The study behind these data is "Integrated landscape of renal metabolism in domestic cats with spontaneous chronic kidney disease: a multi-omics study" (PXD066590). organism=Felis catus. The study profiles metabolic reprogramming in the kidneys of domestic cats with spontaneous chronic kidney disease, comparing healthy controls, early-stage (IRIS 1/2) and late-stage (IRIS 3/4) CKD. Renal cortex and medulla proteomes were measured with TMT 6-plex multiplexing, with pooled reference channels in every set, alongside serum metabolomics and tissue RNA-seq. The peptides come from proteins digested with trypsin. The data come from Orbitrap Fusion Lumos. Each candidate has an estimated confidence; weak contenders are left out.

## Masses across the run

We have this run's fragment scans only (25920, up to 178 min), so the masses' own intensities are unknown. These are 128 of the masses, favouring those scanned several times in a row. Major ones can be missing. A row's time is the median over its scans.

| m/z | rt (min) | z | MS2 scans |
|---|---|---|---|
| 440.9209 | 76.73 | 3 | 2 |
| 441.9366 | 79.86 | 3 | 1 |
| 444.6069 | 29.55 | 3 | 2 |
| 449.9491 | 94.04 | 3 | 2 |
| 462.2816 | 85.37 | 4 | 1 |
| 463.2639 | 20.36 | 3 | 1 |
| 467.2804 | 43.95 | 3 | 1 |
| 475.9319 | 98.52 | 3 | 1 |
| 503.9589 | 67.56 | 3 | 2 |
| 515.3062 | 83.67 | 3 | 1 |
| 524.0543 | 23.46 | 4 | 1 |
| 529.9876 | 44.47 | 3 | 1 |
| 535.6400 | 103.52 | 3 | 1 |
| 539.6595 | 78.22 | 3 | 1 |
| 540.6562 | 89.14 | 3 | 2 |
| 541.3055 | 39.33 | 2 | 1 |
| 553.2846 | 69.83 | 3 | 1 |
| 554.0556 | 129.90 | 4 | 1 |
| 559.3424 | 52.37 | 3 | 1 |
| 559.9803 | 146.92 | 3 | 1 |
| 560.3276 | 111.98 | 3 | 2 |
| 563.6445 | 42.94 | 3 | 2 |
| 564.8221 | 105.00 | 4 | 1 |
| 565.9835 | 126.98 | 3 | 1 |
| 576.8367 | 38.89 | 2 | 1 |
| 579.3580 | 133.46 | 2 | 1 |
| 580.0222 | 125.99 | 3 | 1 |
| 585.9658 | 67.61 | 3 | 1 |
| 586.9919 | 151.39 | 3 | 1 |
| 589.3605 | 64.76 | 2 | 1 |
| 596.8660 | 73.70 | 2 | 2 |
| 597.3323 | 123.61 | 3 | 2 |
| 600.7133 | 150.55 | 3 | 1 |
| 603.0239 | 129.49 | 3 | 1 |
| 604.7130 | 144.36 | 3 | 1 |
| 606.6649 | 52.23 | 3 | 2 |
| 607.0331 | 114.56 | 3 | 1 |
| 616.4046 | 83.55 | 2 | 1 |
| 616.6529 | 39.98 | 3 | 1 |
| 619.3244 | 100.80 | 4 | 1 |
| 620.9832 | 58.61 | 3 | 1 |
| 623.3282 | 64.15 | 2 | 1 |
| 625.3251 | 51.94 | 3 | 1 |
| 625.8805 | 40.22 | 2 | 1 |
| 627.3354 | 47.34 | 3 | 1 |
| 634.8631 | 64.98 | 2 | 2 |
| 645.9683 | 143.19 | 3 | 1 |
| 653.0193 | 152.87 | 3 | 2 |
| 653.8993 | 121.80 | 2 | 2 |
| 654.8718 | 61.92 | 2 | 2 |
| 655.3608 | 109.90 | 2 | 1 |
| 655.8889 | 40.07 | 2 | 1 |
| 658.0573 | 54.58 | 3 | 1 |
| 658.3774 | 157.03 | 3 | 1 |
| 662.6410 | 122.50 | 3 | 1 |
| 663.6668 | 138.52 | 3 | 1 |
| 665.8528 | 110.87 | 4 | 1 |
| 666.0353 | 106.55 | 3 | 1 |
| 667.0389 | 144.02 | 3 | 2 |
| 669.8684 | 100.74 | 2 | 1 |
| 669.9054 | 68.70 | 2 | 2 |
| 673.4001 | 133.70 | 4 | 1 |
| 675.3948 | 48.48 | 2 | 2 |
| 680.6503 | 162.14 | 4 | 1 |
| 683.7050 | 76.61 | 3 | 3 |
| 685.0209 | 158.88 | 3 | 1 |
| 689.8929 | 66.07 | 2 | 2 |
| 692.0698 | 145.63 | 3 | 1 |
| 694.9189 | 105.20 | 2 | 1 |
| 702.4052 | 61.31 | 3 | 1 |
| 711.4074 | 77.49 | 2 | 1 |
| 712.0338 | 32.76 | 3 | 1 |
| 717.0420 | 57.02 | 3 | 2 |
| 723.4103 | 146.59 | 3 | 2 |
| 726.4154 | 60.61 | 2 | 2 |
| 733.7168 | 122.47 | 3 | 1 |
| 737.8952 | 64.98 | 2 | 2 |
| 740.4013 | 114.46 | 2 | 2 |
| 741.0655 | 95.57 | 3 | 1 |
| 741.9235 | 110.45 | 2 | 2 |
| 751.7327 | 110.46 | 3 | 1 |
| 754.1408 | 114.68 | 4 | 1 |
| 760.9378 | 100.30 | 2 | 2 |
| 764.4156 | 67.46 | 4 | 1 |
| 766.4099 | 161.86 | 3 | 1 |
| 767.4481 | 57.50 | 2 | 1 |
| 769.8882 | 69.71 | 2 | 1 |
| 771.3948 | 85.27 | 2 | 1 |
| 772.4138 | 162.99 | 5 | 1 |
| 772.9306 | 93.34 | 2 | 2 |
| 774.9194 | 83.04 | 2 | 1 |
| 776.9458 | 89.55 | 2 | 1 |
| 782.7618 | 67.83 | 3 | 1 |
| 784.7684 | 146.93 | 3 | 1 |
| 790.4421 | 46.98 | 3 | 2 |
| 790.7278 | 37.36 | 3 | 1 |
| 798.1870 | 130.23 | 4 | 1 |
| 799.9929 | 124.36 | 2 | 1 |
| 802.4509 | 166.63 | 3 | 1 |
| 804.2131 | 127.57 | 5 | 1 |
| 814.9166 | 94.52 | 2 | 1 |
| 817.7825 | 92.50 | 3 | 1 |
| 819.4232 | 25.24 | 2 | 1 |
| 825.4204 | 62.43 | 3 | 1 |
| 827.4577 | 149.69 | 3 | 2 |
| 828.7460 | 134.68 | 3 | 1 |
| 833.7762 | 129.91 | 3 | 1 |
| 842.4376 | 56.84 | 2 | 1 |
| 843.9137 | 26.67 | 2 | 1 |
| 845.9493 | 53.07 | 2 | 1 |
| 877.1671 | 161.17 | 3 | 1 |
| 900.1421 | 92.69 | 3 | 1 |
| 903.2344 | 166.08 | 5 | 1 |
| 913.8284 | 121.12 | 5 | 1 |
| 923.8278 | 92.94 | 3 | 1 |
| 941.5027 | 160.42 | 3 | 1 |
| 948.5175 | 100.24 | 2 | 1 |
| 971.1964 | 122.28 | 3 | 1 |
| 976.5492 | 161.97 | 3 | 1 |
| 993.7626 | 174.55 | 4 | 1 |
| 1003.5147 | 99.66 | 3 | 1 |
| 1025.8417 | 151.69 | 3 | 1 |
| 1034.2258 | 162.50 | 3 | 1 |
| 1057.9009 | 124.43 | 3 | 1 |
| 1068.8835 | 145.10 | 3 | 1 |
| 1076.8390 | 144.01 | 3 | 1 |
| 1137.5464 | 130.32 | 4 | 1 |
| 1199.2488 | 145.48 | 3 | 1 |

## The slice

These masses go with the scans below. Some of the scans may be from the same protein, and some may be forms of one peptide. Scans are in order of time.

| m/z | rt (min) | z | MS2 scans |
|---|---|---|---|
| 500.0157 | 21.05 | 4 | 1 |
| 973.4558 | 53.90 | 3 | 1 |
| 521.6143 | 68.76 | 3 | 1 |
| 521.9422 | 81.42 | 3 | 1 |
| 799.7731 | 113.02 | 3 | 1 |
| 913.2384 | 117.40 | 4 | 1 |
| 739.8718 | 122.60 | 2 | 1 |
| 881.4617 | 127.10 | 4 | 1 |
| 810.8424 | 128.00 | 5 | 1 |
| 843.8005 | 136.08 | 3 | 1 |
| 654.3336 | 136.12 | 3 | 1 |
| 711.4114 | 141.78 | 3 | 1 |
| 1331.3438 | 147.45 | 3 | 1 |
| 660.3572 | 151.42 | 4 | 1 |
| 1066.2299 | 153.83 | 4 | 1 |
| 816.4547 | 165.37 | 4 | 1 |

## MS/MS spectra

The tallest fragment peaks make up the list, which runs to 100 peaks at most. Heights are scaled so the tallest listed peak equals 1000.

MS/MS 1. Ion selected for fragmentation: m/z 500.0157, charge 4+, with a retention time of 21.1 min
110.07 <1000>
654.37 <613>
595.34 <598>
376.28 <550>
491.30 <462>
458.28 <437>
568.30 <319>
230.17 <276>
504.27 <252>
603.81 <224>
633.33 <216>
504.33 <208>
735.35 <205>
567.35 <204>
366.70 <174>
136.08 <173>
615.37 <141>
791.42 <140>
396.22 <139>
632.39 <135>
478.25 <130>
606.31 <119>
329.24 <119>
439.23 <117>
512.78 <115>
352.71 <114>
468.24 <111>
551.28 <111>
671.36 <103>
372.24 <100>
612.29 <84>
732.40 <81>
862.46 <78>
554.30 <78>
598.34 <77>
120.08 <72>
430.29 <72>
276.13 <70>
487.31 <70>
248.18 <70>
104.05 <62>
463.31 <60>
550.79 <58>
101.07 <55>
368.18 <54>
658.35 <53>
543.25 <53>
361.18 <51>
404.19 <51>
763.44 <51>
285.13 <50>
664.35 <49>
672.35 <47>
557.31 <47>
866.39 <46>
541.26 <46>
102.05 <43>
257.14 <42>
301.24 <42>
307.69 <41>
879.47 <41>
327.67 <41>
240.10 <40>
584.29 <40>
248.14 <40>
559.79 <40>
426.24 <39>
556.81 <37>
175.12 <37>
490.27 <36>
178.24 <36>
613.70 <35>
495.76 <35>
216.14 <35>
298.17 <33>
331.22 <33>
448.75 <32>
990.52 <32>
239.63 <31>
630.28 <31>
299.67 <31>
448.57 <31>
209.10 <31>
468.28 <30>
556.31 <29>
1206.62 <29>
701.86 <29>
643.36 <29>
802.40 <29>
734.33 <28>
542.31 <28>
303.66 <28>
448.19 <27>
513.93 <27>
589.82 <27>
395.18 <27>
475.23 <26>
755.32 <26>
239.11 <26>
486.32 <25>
Best candidate: [+229.1629]-VEHHFQQAHYDK[+229.1629] (confidence 99%)
Source protein: acetyl-CoA carboxylase (ACACB, A0ABI8AE72)
Fragment ions: 101.07 Q immonium, 102.05 E immonium, 110.07 H immonium, 120.08 F immonium, 136.08 Y immonium, 209.10 int AH, 230.17 tag ion, 257.14 int HF-CO, 276.13 int FQ, 285.13 int HF, 298.17 b3²⁺, 301.24 a1, 329.24 b1, 366.70 b4²⁺, 376.28 y1, 396.22 y4²⁺, 404.19 int FQQ, 430.29 a2, 448.57 b9³⁺, 458.28 b2, 468.24 y9³⁺, 475.23 int FQQA, 491.30 y2, 495.76 y6²⁺, 504.27 b6²⁺, 513.93 y10³⁺, 541.26 int HFQQ, 550.79 y7-H2O²⁺, 551.28 y7-NH3²⁺, 559.79 y7²⁺, 567.35 a3, 568.30 b7²⁺, 595.34 b3, 603.81 b8²⁺, 633.33 y8²⁺, 654.37 y3, 701.86 y9²⁺, 732.40 b4, 791.42 y4, 862.46 y5, 879.47 b5, 990.52 y6, 1206.62 b8

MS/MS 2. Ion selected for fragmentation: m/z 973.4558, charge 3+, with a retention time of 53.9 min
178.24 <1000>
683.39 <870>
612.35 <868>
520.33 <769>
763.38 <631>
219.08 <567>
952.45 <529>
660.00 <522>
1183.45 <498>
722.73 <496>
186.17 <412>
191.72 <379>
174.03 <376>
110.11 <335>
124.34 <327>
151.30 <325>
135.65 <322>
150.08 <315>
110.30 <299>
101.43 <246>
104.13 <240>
Best candidate: [+229.1629]-M[+15.9949]LADSPPQDHSC[+57.0215]C[+57.0215]SGALYYGSK[+229.1629] (confidence 60%)
Source protein: Inter-alpha-trypsin inhibitor heavy chain 2 (ITIH2, A0ABI7Y5K4), if the peptide is right
Fragment ions: 520.33 y3, 612.35 b4-CH4SO, 683.39 y4, 763.38 b5

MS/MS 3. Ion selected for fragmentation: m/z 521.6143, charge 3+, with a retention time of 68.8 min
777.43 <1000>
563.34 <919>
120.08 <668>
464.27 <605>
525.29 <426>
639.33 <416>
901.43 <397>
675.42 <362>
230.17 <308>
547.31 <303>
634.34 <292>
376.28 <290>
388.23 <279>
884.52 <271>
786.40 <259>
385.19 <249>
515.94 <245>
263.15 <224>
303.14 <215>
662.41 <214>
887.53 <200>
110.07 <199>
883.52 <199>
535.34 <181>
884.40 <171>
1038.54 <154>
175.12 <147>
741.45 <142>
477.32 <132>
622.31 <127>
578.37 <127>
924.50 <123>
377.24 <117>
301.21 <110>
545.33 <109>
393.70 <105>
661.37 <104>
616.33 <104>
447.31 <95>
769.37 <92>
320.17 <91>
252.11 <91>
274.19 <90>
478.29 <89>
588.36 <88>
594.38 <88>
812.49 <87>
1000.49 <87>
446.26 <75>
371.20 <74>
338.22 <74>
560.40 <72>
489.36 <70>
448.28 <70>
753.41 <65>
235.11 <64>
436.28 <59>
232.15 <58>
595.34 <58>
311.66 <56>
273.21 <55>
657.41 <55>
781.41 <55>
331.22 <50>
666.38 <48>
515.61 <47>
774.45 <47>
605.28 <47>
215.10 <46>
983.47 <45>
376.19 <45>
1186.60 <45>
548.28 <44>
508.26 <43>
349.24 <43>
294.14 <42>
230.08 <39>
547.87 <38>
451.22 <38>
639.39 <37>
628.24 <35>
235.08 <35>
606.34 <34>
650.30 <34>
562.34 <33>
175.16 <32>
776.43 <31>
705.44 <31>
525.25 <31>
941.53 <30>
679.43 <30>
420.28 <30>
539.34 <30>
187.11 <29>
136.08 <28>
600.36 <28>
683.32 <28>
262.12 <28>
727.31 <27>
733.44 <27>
Best candidate: [+229.1629]-FSVVDFNHNVR (confidence 99%)
Source protein: Inter-alpha-trypsin inhibitor heavy chain 2 (ITIH2, A0ABI7Y5K4)
Fragment ions: 110.07 H immonium, 120.08 F immonium, 175.12 y1, 187.11 int SV, 215.10 int VD, 230.17 tag ion, 252.11 int NH, 262.12 int FN, 263.15 y4²⁺, 274.19 y2, 311.66 y5-NH3²⁺, 320.17 y5²⁺, 349.24 a1, 371.20 y3-NH3, 377.24 b1, 385.19 y6-NH3²⁺, 388.23 y3, 393.70 y6²⁺, 436.28 a2, 446.26 b2-H2O, 451.22 y7²⁺, 464.27 b2, 508.26 y4-NH3, 515.61 precursor-H2O³⁺, 515.94 precursor-NH3³⁺, 525.29 y4, 535.34 a3, 545.33 b3-H2O, 563.34 b3, 622.31 y5-NH3, 639.33 y5, 662.41 b4, 769.37 y6-NH3, 777.43 b5, 786.40 y6, 884.40 y7-NH3, 901.43 y7, 924.50 b6, 983.47 y8-NH3, 1000.49 y8, 1038.54 b7, 1186.60 y10

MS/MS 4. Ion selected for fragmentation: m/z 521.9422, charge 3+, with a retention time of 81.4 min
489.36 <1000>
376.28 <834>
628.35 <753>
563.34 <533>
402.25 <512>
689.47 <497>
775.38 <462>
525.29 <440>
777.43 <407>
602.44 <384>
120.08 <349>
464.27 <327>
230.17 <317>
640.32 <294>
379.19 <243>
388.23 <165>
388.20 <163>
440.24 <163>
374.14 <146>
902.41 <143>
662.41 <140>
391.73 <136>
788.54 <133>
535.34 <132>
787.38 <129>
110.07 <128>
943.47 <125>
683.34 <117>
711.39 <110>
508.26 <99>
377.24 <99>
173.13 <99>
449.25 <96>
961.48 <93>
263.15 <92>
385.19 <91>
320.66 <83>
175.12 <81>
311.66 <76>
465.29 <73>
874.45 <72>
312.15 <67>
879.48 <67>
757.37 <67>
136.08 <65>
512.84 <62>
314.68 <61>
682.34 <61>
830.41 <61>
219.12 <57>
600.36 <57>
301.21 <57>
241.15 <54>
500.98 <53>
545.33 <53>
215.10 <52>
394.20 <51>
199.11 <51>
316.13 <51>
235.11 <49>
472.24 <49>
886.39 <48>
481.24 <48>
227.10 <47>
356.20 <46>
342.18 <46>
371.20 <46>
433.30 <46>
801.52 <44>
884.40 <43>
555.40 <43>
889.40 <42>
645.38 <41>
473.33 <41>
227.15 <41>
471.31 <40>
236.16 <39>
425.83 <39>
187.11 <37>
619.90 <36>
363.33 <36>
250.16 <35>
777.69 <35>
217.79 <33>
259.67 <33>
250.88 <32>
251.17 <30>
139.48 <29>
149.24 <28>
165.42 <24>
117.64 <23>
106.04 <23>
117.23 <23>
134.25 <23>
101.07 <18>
Compared with scan 3, the neutral mass is about 0.98 Da heavier. Recurring here: that scan's b2, b3, b4, b5, y1, y3, y4 and y4²⁺. Moved by the same mass, divided by the ion's charge: that scan's y5 to 640.32, y5²⁺ to 320.66, y6 to 787.38, y6²⁺ to 394.20, y7 to 902.41.
Best candidate: [+229.1629]-FSVVDFN[+0.9840]HNVR (confidence 99%)
Source protein: Inter-alpha-trypsin inhibitor heavy chain 2 (ITIH2, A0ABI7Y5K4)
Fragment ions: 110.07 H immonium, 120.08 F immonium, 175.12 y1, 230.17 tag ion, 263.15 y4²⁺, 312.15 y5-NH3²⁺, 320.66 y5²⁺, 371.20 y3-NH3, 377.24 b1, 388.23 y3, 394.20 y6²⁺, 464.27 b2, 508.26 y4-NH3, 525.29 y4, 535.34 a3, 545.33 b3-H2O, 563.34 b3, 640.32 y5, 662.41 b4, 777.43 b5, 787.38 y6, 884.40 y7-H2O, 902.41 y7

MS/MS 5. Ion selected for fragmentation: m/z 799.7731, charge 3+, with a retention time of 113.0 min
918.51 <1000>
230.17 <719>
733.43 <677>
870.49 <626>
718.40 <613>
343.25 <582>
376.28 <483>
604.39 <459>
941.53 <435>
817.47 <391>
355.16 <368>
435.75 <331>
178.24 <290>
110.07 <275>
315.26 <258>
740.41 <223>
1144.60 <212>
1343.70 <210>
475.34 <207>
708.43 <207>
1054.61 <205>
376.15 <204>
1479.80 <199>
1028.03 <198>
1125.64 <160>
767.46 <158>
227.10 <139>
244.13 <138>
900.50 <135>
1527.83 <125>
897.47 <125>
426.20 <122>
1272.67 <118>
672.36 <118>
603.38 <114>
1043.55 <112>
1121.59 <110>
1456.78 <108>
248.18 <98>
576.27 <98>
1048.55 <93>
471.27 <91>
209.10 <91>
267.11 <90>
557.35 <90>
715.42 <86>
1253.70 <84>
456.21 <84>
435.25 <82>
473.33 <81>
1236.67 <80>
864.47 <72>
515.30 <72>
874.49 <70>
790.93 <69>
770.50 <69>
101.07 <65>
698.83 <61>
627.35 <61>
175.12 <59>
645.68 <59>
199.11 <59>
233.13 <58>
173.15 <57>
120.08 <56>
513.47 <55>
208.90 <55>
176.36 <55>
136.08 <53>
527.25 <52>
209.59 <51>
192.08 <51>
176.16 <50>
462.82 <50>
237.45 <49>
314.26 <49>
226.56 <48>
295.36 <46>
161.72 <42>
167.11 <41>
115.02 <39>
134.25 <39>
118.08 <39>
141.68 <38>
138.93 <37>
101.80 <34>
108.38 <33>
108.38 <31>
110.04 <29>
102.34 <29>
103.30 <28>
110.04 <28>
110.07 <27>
Best candidate: [+229.1629]-LPYDVTPEQALAHEEVK[+229.1629] (confidence 99%)
Source protein: IQ motif containing GTPase activating protein 1 (IQGAP1, A0ABI7Y4J9)
Fragment ions: 101.07 Q immonium, 110.07 H immonium, 136.08 Y immonium, 199.11 int TP, 209.10 int AH, 227.10 int PE, 230.17 tag ion, 267.11 int HE, 315.26 a1, 343.25 b1, 355.16 int PEQ, 376.15 int PYD, 376.28 y1, 426.20 int PEQA, 435.75 y5²⁺, 456.21 int TPEQ, 471.27 y6²⁺, 475.34 y2, 576.27 int PYDVT, 603.38 b3, 604.39 y3, 627.35 y9²⁺, 715.42 y4-H2O, 718.40 b4, 733.43 y4, 740.41 y11²⁺, 790.93 y12²⁺, 817.47 b5, 870.49 y5, 897.47 b14²⁺, 900.50 b6-H2O, 918.51 b6, 941.53 y6, 1028.03 y16²⁺, 1054.61 y7, 1125.64 y8, 1144.60 b8, 1236.67 y9-NH3, 1253.70 y9, 1272.67 b9, 1343.70 b10, 1456.78 b11, 1479.80 y11, 1527.83 b12

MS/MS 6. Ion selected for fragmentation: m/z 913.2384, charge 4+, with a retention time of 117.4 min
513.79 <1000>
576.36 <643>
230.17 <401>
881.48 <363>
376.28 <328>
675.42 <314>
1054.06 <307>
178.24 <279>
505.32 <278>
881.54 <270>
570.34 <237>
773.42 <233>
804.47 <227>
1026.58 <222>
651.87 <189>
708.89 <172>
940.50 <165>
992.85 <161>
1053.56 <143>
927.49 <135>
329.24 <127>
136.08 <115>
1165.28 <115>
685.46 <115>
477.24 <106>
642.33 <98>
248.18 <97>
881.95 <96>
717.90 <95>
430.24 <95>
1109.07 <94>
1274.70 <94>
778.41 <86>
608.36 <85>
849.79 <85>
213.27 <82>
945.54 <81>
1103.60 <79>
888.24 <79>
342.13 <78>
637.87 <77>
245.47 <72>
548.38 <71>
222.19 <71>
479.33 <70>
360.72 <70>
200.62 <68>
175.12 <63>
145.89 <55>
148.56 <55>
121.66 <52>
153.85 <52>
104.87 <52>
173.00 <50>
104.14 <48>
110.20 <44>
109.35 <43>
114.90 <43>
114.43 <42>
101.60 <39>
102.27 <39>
Best candidate: [+229.1629]-RISVPEDIYNQGC[+57.0215]VK[+229.1629]DVDEGLEVAEK[+229.1629] (confidence 99%)
Source protein: acetyl-CoA carboxylase (ACACB, A0ABI8AE72)
Fragment ions: 136.08 Y immonium, 230.17 tag ion, 342.13 int PED, 376.28 y1, 505.32 y2, 513.79 b7²⁺, 570.34 b8²⁺, 576.36 y3, 651.87 b9²⁺, 675.42 y4, 685.46 b4, 708.89 b10²⁺, 778.41 b16³⁺, 804.47 y5, 849.79 b18³⁺, 1026.58 b7, 1053.56 y15²⁺, 1054.06 y15²⁺+i, 1103.60 y8, 1109.07 y16-NH3²⁺

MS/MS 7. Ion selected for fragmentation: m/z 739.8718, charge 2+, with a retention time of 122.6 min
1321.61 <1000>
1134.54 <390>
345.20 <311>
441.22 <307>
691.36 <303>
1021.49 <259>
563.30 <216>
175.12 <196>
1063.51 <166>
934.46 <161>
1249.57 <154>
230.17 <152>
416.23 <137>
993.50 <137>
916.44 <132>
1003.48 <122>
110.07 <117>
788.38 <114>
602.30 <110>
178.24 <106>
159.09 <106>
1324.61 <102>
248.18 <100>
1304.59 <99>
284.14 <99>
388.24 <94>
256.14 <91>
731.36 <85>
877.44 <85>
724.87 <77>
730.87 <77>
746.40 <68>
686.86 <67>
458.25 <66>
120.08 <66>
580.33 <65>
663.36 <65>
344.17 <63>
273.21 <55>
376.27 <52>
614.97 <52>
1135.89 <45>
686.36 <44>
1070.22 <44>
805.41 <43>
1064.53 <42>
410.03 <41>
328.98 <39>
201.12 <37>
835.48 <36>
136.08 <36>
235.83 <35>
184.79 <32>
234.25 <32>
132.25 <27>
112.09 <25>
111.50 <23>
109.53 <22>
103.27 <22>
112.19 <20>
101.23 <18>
Best candidate: [+229.1629]-DAFQWGSPWR (confidence 99%)
Source protein: Aldehyde dehydrogenase domain-containing protein (ALDH2, A0ABI8ADG5)
Fragment ions: 112.09 R-NH3 immonium, 120.08 F immonium, 159.09 W immonium, 175.12 y1, 230.17 tag ion, 256.14 int PW-CO, 284.14 int PW, 344.17 y2-NH3, 345.20 b1, 388.24 a2, 416.23 b2, 441.22 y3-NH3, 458.25 y3, 563.30 b3, 602.30 y5, 663.36 a4, 691.36 b4, 730.87 precursor-H2O²⁺, 731.36 precursor-NH3²⁺, 788.38 y6, 877.44 b5, 916.44 y7, 934.46 b6, 993.50 a7, 1003.48 b7-H2O, 1021.49 b7, 1063.51 y8, 1134.54 y9

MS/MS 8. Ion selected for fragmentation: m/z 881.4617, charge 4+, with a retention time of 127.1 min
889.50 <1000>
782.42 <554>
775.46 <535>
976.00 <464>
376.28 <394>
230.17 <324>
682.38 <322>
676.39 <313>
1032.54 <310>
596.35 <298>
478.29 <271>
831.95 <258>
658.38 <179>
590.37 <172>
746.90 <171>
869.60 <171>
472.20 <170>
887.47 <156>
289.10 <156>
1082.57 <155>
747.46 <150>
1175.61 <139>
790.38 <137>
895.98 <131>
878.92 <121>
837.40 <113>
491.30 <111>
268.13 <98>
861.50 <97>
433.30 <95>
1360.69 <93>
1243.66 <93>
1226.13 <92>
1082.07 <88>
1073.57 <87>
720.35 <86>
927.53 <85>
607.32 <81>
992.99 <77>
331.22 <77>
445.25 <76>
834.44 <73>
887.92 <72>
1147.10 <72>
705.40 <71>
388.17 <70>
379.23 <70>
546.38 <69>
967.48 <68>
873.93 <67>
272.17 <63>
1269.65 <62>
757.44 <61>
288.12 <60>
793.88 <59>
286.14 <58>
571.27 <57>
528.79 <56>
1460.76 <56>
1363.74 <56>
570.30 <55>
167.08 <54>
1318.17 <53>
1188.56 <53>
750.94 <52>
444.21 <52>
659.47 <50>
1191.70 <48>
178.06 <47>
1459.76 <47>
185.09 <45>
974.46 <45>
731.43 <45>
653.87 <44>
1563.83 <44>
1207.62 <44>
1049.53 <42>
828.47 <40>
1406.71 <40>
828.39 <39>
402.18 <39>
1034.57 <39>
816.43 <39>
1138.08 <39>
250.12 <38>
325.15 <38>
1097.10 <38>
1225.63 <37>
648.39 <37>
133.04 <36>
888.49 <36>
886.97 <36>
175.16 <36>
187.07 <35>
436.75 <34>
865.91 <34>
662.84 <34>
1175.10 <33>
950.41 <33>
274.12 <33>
Best candidate: [+229.1629]-TFPTVNPSTGEVIC[+57.0215]QVAEGDK[+229.1629]EDVDK[+229.1629] (confidence 99%)
Source protein: Aldehyde dehydrogenase domain-containing protein (ALDH2, A0ABI8ADG5)
Fragment ions: 133.04 C(cam) immonium, 167.08 int PS-H2O, 185.09 int PS, 187.07 int GE, 230.17 tag ion, 268.13 int PST-H2O, 274.12 int IC[+57.0215], 286.14 int PST, 288.12 int TGE, 289.10 int C[+57.0215]Q, 331.22 b1, 376.28 y1, 388.17 int C[+57.0215]QV, 402.18 int IC[+57.0215]Q, 472.20 int PSTGE, 478.29 b2, 491.30 y2, 571.27 int PSTGEV, 590.37 y3, 596.35 y6²⁺, 648.39 a4, 653.87 y7²⁺, 658.38 b4-H2O, 676.39 b4, 682.38 y8²⁺, 705.40 y4, 746.90 y9²⁺, 747.46 a5, 757.44 b5-H2O, 775.46 b5, 782.42 y10²⁺, 816.43 y5-H2O, 831.95 y11²⁺, 834.44 y5, 861.50 a6, 886.97 y12-H2O²⁺, 887.47 y12-NH3²⁺, 889.50 b6, 895.98 y12²⁺, 967.48 y13-NH3²⁺, 976.00 y13²⁺, 1032.54 y14²⁺, 1073.57 b8, 1082.07 y15²⁺, 1082.57 y15²⁺+i, 1138.08 y16-NH3²⁺, 1175.10 y17²⁺, 1191.70 y6, 1225.63 y18²⁺, 1226.13 y18²⁺+i, 1360.69 b11, 1363.74 y8, 1459.76 b12, 1460.76 b12+i, 1563.83 y10

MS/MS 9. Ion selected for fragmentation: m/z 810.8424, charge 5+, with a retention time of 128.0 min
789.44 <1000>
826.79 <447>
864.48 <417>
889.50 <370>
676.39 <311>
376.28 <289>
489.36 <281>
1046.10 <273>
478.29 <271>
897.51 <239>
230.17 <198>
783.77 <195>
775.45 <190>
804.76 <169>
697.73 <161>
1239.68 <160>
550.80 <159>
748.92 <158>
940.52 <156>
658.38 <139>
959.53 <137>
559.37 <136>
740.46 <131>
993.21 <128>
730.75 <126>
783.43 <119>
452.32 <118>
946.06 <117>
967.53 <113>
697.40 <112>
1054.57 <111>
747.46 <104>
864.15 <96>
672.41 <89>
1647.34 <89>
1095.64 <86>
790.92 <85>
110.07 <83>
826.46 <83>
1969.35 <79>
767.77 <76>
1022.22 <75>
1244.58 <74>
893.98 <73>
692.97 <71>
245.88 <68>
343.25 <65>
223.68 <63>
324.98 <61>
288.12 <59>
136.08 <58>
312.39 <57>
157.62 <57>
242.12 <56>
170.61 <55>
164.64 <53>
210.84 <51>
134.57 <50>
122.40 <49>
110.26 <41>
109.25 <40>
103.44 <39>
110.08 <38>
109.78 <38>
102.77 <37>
Relative to scan 8, the neutral mass is about 527.36 Da heavier. Shared peaks include scan 8's b2, b4, b5, b6 and y1. Moved by the same mass, divided by the ion's charge: scan 8's y8²⁺ to 946.06 (y11²⁺ here), y10²⁺ to 1046.10 (y13²⁺ here), y11²⁺ to 1095.64 (y14²⁺ here), y13²⁺ to 1239.68 (y16²⁺ here).
Best candidate: [+229.1629]-TFPTVNPSTGEVIC[+57.0215]QVAEGDK[+229.1629]EDVDK[+229.1629]AVK[+229.1629] (confidence 99%)
Source protein: Aldehyde dehydrogenase domain-containing protein (ALDH2, A0ABI8ADG5)
Fragment ions: 230.17 tag ion, 288.12 int TGE, 376.28 y1, 452.32 y4²⁺, 478.29 b2, 559.37 y6²⁺, 658.38 b4-H2O, 676.39 b4, 697.73 y13³⁺, 730.75 y14³⁺, 747.46 a5, 775.45 b5, 826.79 y16³⁺, 864.48 y17³⁺, 889.50 b6, 897.51 y18³⁺, 940.52 y19³⁺, 946.06 y11²⁺, 959.53 y20³⁺, 993.21 y21³⁺, 1022.22 y22³⁺, 1046.10 y13²⁺, 1054.57 y23³⁺, 1095.64 y14²⁺, 1239.68 y16²⁺

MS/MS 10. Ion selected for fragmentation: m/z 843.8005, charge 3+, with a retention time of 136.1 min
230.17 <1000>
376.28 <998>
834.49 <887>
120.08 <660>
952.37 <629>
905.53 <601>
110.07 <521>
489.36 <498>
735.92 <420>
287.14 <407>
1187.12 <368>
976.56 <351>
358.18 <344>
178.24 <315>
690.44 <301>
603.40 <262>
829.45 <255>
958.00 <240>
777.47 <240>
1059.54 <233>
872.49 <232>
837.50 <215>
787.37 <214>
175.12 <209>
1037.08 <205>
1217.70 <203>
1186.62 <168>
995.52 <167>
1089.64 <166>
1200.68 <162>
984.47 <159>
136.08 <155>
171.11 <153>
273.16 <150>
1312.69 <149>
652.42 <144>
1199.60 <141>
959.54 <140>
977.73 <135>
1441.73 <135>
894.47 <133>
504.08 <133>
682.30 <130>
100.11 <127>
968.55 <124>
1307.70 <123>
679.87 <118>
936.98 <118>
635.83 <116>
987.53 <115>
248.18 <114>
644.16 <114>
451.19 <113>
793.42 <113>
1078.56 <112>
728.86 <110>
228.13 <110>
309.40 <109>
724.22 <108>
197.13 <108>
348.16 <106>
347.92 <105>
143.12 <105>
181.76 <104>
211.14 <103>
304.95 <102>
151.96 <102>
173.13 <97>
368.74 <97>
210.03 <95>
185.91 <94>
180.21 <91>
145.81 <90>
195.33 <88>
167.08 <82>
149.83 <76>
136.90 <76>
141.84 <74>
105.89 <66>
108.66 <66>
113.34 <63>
Best candidate: VAFTGSTEVGHLIQIAAGSSNLK[+229.1629] (confidence 99%)
Source protein: Aldehyde dehydrogenase domain-containing protein (ALDH2, A0ABI8ADG5)
Fragment ions: 110.07 H immonium, 120.08 F immonium, 143.12 a2, 171.11 b2, 230.17 tag ion, 376.28 y1, 489.36 y2, 603.40 y3, 690.44 y4, 777.47 y5, 834.49 y6, 905.53 y7, 959.54 y8-NH3, 976.56 y8, 1089.64 y9, 1199.60 b12, 1200.68 y10-NH3, 1217.70 y10, 1312.69 b13

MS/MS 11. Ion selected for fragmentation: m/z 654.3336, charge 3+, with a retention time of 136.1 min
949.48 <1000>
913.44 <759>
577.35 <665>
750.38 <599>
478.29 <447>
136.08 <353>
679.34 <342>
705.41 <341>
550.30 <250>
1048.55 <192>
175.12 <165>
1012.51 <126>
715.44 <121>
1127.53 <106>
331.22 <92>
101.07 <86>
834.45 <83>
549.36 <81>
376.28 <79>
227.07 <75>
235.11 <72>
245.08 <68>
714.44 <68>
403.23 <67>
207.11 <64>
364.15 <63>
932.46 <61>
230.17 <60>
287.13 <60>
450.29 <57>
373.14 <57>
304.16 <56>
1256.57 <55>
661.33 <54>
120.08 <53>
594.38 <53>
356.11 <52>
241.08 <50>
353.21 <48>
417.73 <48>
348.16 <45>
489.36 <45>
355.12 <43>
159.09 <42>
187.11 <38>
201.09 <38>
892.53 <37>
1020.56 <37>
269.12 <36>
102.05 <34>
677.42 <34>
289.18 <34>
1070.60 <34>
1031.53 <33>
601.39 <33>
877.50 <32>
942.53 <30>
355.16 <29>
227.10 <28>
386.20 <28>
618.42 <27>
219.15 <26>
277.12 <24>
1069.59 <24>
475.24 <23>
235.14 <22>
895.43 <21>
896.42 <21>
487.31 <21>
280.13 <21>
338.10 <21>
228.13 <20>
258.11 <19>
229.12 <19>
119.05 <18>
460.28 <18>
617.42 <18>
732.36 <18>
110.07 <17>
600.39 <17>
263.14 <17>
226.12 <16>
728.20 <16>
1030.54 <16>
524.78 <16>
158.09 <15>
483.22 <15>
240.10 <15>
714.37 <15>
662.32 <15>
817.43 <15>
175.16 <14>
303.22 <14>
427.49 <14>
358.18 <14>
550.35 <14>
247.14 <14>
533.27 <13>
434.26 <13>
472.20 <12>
Best candidate: [+229.1629]-TFVQEDVYAEFVER (confidence 99%)
Source protein: Aldehyde dehydrogenase domain-containing protein (ALDH2, A0ABI8ADG5)
Fragment ions: 101.07 Q immonium, 102.05 E immonium, 120.08 F immonium, 136.08 Y immonium, 158.09 y1-NH3, 175.12 y1, 201.09 int AE, 207.11 int YA-CO, 219.15 int FV-CO, 227.07 int ED-H2O, 228.13 int VQ, 229.12 int VE, 230.17 tag ion, 235.11 int YA, 235.14 int VY-CO, 240.10 int QE-H2O, 245.08 int ED, 247.14 int FV, 258.11 int QE, 263.14 int VY, 277.12 int EF, 287.13 y2-NH3, 303.22 a1, 304.16 y2, 331.22 b1, 348.16 int AEF, 355.12 int QED-H2O, 364.15 int YAE, 373.14 int QED, 386.20 y3-NH3, 403.23 y3, 450.29 a2, 460.28 b2-H2O, 472.20 int VQED, 478.29 b2, 533.27 y4-NH3, 549.36 a3, 550.30 y4, 577.35 b3, 661.33 y5-H2O, 677.42 a4, 679.34 y5, 705.41 b4, 732.36 y6-H2O, 750.38 y6, 817.43 b5-NH3, 834.45 b5, 895.43 y7-H2O, 896.42 y7-NH3, 913.44 y7, 932.46 b6-NH3, 949.48 b6, 1012.51 y8, 1020.56 a7, 1030.54 b7-H2O, 1031.53 b7-NH3, 1048.55 b7, 1127.53 y9, 1256.57 y10
Probably mixed in: [+229.1629]-GISLNPEQWSQLK[+229.1629] (3+), giving 376.28 y1, 487.31 b3, 489.36 y2, 600.39 b4, 617.42 y3, 714.44 b5

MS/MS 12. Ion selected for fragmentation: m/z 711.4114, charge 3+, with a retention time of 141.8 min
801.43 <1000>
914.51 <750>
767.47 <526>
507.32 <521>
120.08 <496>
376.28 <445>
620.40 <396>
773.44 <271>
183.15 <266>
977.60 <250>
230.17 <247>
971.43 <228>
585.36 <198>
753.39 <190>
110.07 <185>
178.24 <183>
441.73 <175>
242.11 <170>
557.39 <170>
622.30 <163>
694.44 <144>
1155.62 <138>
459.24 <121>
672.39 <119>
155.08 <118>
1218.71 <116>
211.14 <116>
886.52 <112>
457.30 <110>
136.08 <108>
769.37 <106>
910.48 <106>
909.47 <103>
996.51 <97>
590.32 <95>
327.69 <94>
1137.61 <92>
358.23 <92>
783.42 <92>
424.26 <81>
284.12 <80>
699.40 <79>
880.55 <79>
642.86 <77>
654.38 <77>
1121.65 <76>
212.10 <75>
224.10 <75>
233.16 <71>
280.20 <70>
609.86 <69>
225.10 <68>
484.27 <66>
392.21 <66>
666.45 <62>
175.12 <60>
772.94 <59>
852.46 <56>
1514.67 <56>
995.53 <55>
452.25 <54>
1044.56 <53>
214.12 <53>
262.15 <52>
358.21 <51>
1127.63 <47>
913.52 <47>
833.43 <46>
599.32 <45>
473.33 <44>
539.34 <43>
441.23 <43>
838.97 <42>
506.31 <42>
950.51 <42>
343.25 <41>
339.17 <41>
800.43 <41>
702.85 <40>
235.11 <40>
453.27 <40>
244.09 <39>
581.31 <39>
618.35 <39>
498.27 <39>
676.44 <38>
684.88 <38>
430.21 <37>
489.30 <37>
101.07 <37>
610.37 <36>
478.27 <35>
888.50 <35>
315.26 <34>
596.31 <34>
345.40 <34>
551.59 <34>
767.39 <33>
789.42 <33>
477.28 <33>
Best candidate: [+229.1629]-QVQSEIPGSPIFLMK[+229.1629] (confidence 99%)
Source protein: acetyl-CoA carboxylase (ACACB, A0ABI8AE72)
Fragment ions: 101.07 Q immonium, 120.08 F immonium, 155.08 int PG, 183.15 int IP-CO, 211.14 int IP, 224.10 int PGS-H2O, 230.17 tag ion, 242.11 int PGS, 339.17 int PGSP, 358.23 b1, 376.28 y1, 452.25 int PGSPI, 457.30 b2, 489.30 y6²⁺, 507.32 y2, 585.36 b3, 599.32 int PGSPIF, 609.86 y9²⁺, 620.40 y3, 654.38 b4-H2O, 672.39 b4, 767.47 y4, 773.44 a5, 783.42 b5-H2O, 801.43 b5, 880.55 y5, 886.52 a6, 914.51 b6, 977.60 y6, 1121.65 y8, 1137.61 b9-H2O, 1155.62 b9, 1218.71 y9

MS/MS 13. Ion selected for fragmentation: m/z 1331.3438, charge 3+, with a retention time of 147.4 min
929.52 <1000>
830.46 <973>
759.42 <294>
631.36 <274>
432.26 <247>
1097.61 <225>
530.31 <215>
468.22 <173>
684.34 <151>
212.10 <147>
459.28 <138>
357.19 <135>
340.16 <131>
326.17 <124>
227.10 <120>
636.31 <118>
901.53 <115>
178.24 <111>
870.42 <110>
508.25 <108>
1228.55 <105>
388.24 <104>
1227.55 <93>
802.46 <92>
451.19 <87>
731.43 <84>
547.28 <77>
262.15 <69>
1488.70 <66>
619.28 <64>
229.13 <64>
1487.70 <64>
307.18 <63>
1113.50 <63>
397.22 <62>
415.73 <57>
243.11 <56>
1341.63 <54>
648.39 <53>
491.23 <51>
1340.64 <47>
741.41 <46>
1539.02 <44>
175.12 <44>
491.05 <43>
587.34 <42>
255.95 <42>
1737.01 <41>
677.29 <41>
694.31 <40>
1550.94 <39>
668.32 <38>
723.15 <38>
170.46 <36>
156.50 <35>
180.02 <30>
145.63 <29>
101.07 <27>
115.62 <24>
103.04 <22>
Best candidate: [+229.1629]-SAAATQAVPAPNQQPEVLFNQIFINNEWHDAVSR (confidence 99%)
Source protein: Aldehyde dehydrogenase domain-containing protein (ALDH2, A0ABI8ADG5)
Fragment ions: 101.07 Q immonium, 175.12 y1, 212.10 int PN, 227.10 int PE, 243.11 int NQ, 262.15 y2, 326.17 int PEV, 340.16 int PNQ, 388.24 b2, 432.26 y4, 459.28 b3, 468.22 int PNQQ, 491.23 y8-H2O²⁺, 508.25 int PAPNQ, 530.31 b4, 547.28 y5, 631.36 b5, 636.31 int PAPNQQ, 684.34 y6, 694.31 int PNQQPE, 731.43 a6, 741.41 b6-H2O, 759.42 b6, 802.46 a7, 830.46 b7, 870.42 y7, 901.53 a8, 929.52 b8, 1097.61 b10, 1113.50 y9, 1227.55 y10, 1228.55 y10+i, 1340.64 y11, 1487.70 y12, 1488.70 y12+i

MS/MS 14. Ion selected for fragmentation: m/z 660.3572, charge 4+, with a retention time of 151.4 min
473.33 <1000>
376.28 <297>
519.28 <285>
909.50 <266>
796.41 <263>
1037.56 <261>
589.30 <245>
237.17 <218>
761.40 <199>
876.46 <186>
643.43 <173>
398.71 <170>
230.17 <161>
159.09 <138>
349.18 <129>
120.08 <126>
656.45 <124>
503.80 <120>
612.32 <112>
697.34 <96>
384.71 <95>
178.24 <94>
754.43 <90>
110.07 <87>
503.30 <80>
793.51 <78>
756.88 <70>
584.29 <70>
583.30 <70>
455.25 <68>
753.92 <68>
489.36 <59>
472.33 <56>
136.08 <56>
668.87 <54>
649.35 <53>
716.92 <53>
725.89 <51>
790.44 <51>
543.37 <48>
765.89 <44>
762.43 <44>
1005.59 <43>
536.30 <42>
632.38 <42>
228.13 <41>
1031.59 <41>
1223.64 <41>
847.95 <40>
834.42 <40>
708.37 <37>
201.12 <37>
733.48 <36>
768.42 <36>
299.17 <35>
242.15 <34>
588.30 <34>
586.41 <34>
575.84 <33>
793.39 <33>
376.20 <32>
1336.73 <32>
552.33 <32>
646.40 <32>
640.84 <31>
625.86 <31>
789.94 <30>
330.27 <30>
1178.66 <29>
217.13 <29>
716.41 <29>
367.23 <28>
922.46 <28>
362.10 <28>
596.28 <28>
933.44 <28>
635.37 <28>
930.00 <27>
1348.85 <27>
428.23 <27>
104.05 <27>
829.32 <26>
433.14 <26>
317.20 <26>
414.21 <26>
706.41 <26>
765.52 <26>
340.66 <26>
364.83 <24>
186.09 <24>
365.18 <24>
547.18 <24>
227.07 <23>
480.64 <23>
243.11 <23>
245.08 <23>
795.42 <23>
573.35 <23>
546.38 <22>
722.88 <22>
Best candidate: [+229.1629]-HTDNVIQWLNAMDDIGLPK[+229.1629] (confidence 99%)
Source protein: IQ motif containing GTPase activating protein 1 (IQGAP1, A0ABI7Y4J9)
Fragment ions: 104.05 M immonium, 110.07 H immonium, 159.09 W immonium, 186.09 int NA, 228.13 int LN, 230.17 tag ion, 237.17 y2²⁺, 242.15 int IQ, 299.17 int LNA, 340.66 b4-NH3²⁺, 349.18 b4²⁺, 362.10 int MDD, 367.23 b1, 376.28 y1, 398.71 b5²⁺, 414.21 int WLN, 428.23 int IQW, 433.14 int AMDD, 455.25 b6²⁺, 473.33 y2, 519.28 b7²⁺, 583.30 b3, 586.41 y3, 612.32 b8²⁺, 643.43 y4, 668.87 b9²⁺, 697.34 b4, 725.89 b10²⁺, 761.40 b11²⁺, 768.42 a5, 796.41 b5, 909.50 b6, 933.44 b14-NH3²⁺, 1037.56 b7, 1223.64 b8, 1336.73 b9

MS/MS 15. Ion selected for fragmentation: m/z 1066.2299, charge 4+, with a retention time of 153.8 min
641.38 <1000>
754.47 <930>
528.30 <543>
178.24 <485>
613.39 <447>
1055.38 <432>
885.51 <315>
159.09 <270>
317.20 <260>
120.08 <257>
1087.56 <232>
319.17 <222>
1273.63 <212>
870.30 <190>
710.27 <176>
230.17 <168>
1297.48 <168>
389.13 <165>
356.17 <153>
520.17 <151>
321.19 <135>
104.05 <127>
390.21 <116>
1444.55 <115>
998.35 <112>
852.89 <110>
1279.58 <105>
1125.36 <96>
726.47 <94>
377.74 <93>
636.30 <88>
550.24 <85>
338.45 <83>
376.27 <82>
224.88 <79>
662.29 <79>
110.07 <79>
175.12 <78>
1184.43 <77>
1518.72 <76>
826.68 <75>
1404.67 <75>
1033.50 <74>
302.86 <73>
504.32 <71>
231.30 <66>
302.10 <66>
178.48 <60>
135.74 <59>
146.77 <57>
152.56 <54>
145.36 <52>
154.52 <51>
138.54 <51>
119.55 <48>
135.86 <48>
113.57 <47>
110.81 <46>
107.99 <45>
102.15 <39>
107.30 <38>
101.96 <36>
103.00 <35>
Best candidate: [+229.1629]-SPNIIMSDADMNWAVEQAHFALFFNQGQC[+57.0215]C[+57.0215]C[+57.0215]AGSR (confidence 99%)
Source protein: Aldehyde dehydrogenase domain-containing protein (ALDH2, A0ABI8ADG5)
Fragment ions: 104.05 M immonium, 110.07 H immonium, 120.08 F immonium, 159.09 W immonium, 175.12 y1, 230.17 tag ion, 302.10 int DAD, 317.20 b1, 319.17 y3, 356.17 int AHF, 389.13 int SDAD, 390.21 y4, 528.30 b3, 550.24 y5, 613.39 a4, 641.38 b4, 710.27 y6, 726.47 a5, 754.47 b5, 870.30 y7, 885.51 b6, 998.35 y8, 1055.38 y9, 1087.56 b8, 1273.63 b10, 1297.48 y11, 1404.67 b11, 1444.55 y12, 1518.72 b12

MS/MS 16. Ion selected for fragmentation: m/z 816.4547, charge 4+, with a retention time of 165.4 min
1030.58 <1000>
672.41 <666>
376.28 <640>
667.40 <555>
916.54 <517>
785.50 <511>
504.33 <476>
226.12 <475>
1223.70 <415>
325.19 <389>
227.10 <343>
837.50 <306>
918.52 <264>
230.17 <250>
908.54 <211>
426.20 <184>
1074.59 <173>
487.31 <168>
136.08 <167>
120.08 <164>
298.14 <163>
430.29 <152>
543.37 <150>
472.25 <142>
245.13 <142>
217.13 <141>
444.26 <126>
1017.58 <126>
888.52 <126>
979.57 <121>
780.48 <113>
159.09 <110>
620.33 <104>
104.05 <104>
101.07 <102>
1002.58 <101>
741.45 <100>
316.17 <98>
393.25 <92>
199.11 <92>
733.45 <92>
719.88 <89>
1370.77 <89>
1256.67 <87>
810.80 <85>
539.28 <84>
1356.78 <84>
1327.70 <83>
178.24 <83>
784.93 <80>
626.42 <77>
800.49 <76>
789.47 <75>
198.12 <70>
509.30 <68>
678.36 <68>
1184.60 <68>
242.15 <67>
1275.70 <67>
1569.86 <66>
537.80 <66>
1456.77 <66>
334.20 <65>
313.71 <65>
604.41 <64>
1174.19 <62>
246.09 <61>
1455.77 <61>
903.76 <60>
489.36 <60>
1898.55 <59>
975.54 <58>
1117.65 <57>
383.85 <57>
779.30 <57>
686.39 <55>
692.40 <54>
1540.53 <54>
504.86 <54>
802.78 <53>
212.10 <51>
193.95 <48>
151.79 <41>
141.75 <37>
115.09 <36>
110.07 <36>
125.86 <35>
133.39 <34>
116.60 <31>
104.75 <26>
Best candidate: [+229.1629]-TVLELMNPEAQLPQVFPFAAGLYQK[+229.1629] (confidence 99%)
Source protein: IQ motif containing GTPase activating protein 1 (IQGAP1, A0ABI7Y4J9)
Fragment ions: 101.07 Q immonium, 104.05 M immonium, 120.08 F immonium, 136.08 Y immonium, 198.12 int PQ-CO, 199.11 int PE-CO, 212.10 int NP, 217.13 int FP-CO, 226.12 int PQ, 227.10 int PE, 230.17 tag ion, 242.15 int QL, 245.13 int FP, 246.09 int MN, 298.14 int PEA, 316.17 int PFA, 325.19 int PQV, 334.20 y3²⁺, 376.28 y1, 426.20 int PEAQ, 430.29 b2, 472.25 int PQVF, 487.31 y2-NH3, 504.33 y2, 539.28 int PEAQL, 543.37 b3, 667.40 y3, 672.41 b4, 780.48 y4, 785.50 b5, 837.50 y5, 908.54 y6, 916.54 b6, 979.57 y7, 1030.58 b7, 1223.70 y9, 1256.67 b9, 1370.77 y10, 1455.77 b11, 1456.77 b11+i

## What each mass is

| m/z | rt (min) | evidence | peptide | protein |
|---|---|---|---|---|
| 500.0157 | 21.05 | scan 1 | [+229.1629]-VEHHFQQAHYDK[+229.1629] | ACACB |
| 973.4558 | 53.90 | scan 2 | [+229.1629]-M[+15.9949]LADSPPQDHSC[+57.0215]C[+57.0215]SGALYYGSK[+229.1629] (uncertain) | ITIH2, if the peptide is right |
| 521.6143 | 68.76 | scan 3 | [+229.1629]-FSVVDFNHNVR | ITIH2 |
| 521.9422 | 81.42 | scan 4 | [+229.1629]-FSVVDFN[+0.9840]HNVR | ITIH2 |
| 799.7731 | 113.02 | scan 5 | [+229.1629]-LPYDVTPEQALAHEEVK[+229.1629] | IQGAP1 |
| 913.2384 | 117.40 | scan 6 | [+229.1629]-RISVPEDIYNQGC[+57.0215]VK[+229.1629]DVDEGLEVAEK[+229.1629] | ACACB |
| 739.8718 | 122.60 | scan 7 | [+229.1629]-DAFQWGSPWR | ALDH2 |
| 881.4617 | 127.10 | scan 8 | [+229.1629]-TFPTVNPSTGEVIC[+57.0215]QVAEGDK[+229.1629]EDVDK[+229.1629] | ALDH2 |
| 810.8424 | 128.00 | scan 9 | [+229.1629]-TFPTVNPSTGEVIC[+57.0215]QVAEGDK[+229.1629]EDVDK[+229.1629]AVK[+229.1629] | ALDH2 |
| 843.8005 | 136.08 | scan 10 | VAFTGSTEVGHLIQIAAGSSNLK[+229.1629] | ALDH2 |
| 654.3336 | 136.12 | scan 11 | [+229.1629]-TFVQEDVYAEFVER | ALDH2 |
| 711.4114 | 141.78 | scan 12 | [+229.1629]-QVQSEIPGSPIFLMK[+229.1629] | ACACB |
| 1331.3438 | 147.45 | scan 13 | [+229.1629]-SAAATQAVPAPNQQPEVLFNQIFINNEWHDAVSR | ALDH2 |
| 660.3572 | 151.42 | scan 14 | [+229.1629]-HTDNVIQWLNAMDDIGLPK[+229.1629] | IQGAP1 |
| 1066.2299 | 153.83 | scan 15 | [+229.1629]-SPNIIMSDADMNWAVEQAHFALFFNQGQC[+57.0215]C[+57.0215]C[+57.0215]AGSR | ALDH2 |
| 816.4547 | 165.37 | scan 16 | [+229.1629]-TVLELMNPEAQLPQVFPFAAGLYQK[+229.1629] | IQGAP1 |

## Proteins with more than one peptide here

- Scans 1, 6 and 12: 3 peptides of acetyl-CoA carboxylase (ACACB, A0ABI8AE72). These scans cover residues 419-444, 477-491 and 1138-1149 of its 2456 residues.
- Scans 5, 14 and 16: 3 peptides of IQ motif containing GTPase activating protein 1 (IQGAP1, A0ABI7Y4J9). These scans cover residues 112-130, 407-431 and 1112-1128 of its 1657 residues.
- Scans 7, 8, 9, 10, 11, 13 and 15: 7 peptides of Aldehyde dehydrogenase domain-containing protein (ALDH2, A0ABI8ADG5). These scans cover residues 18-51, 53-81, 85-94, 258-280 and 290-338 of its 596 residues.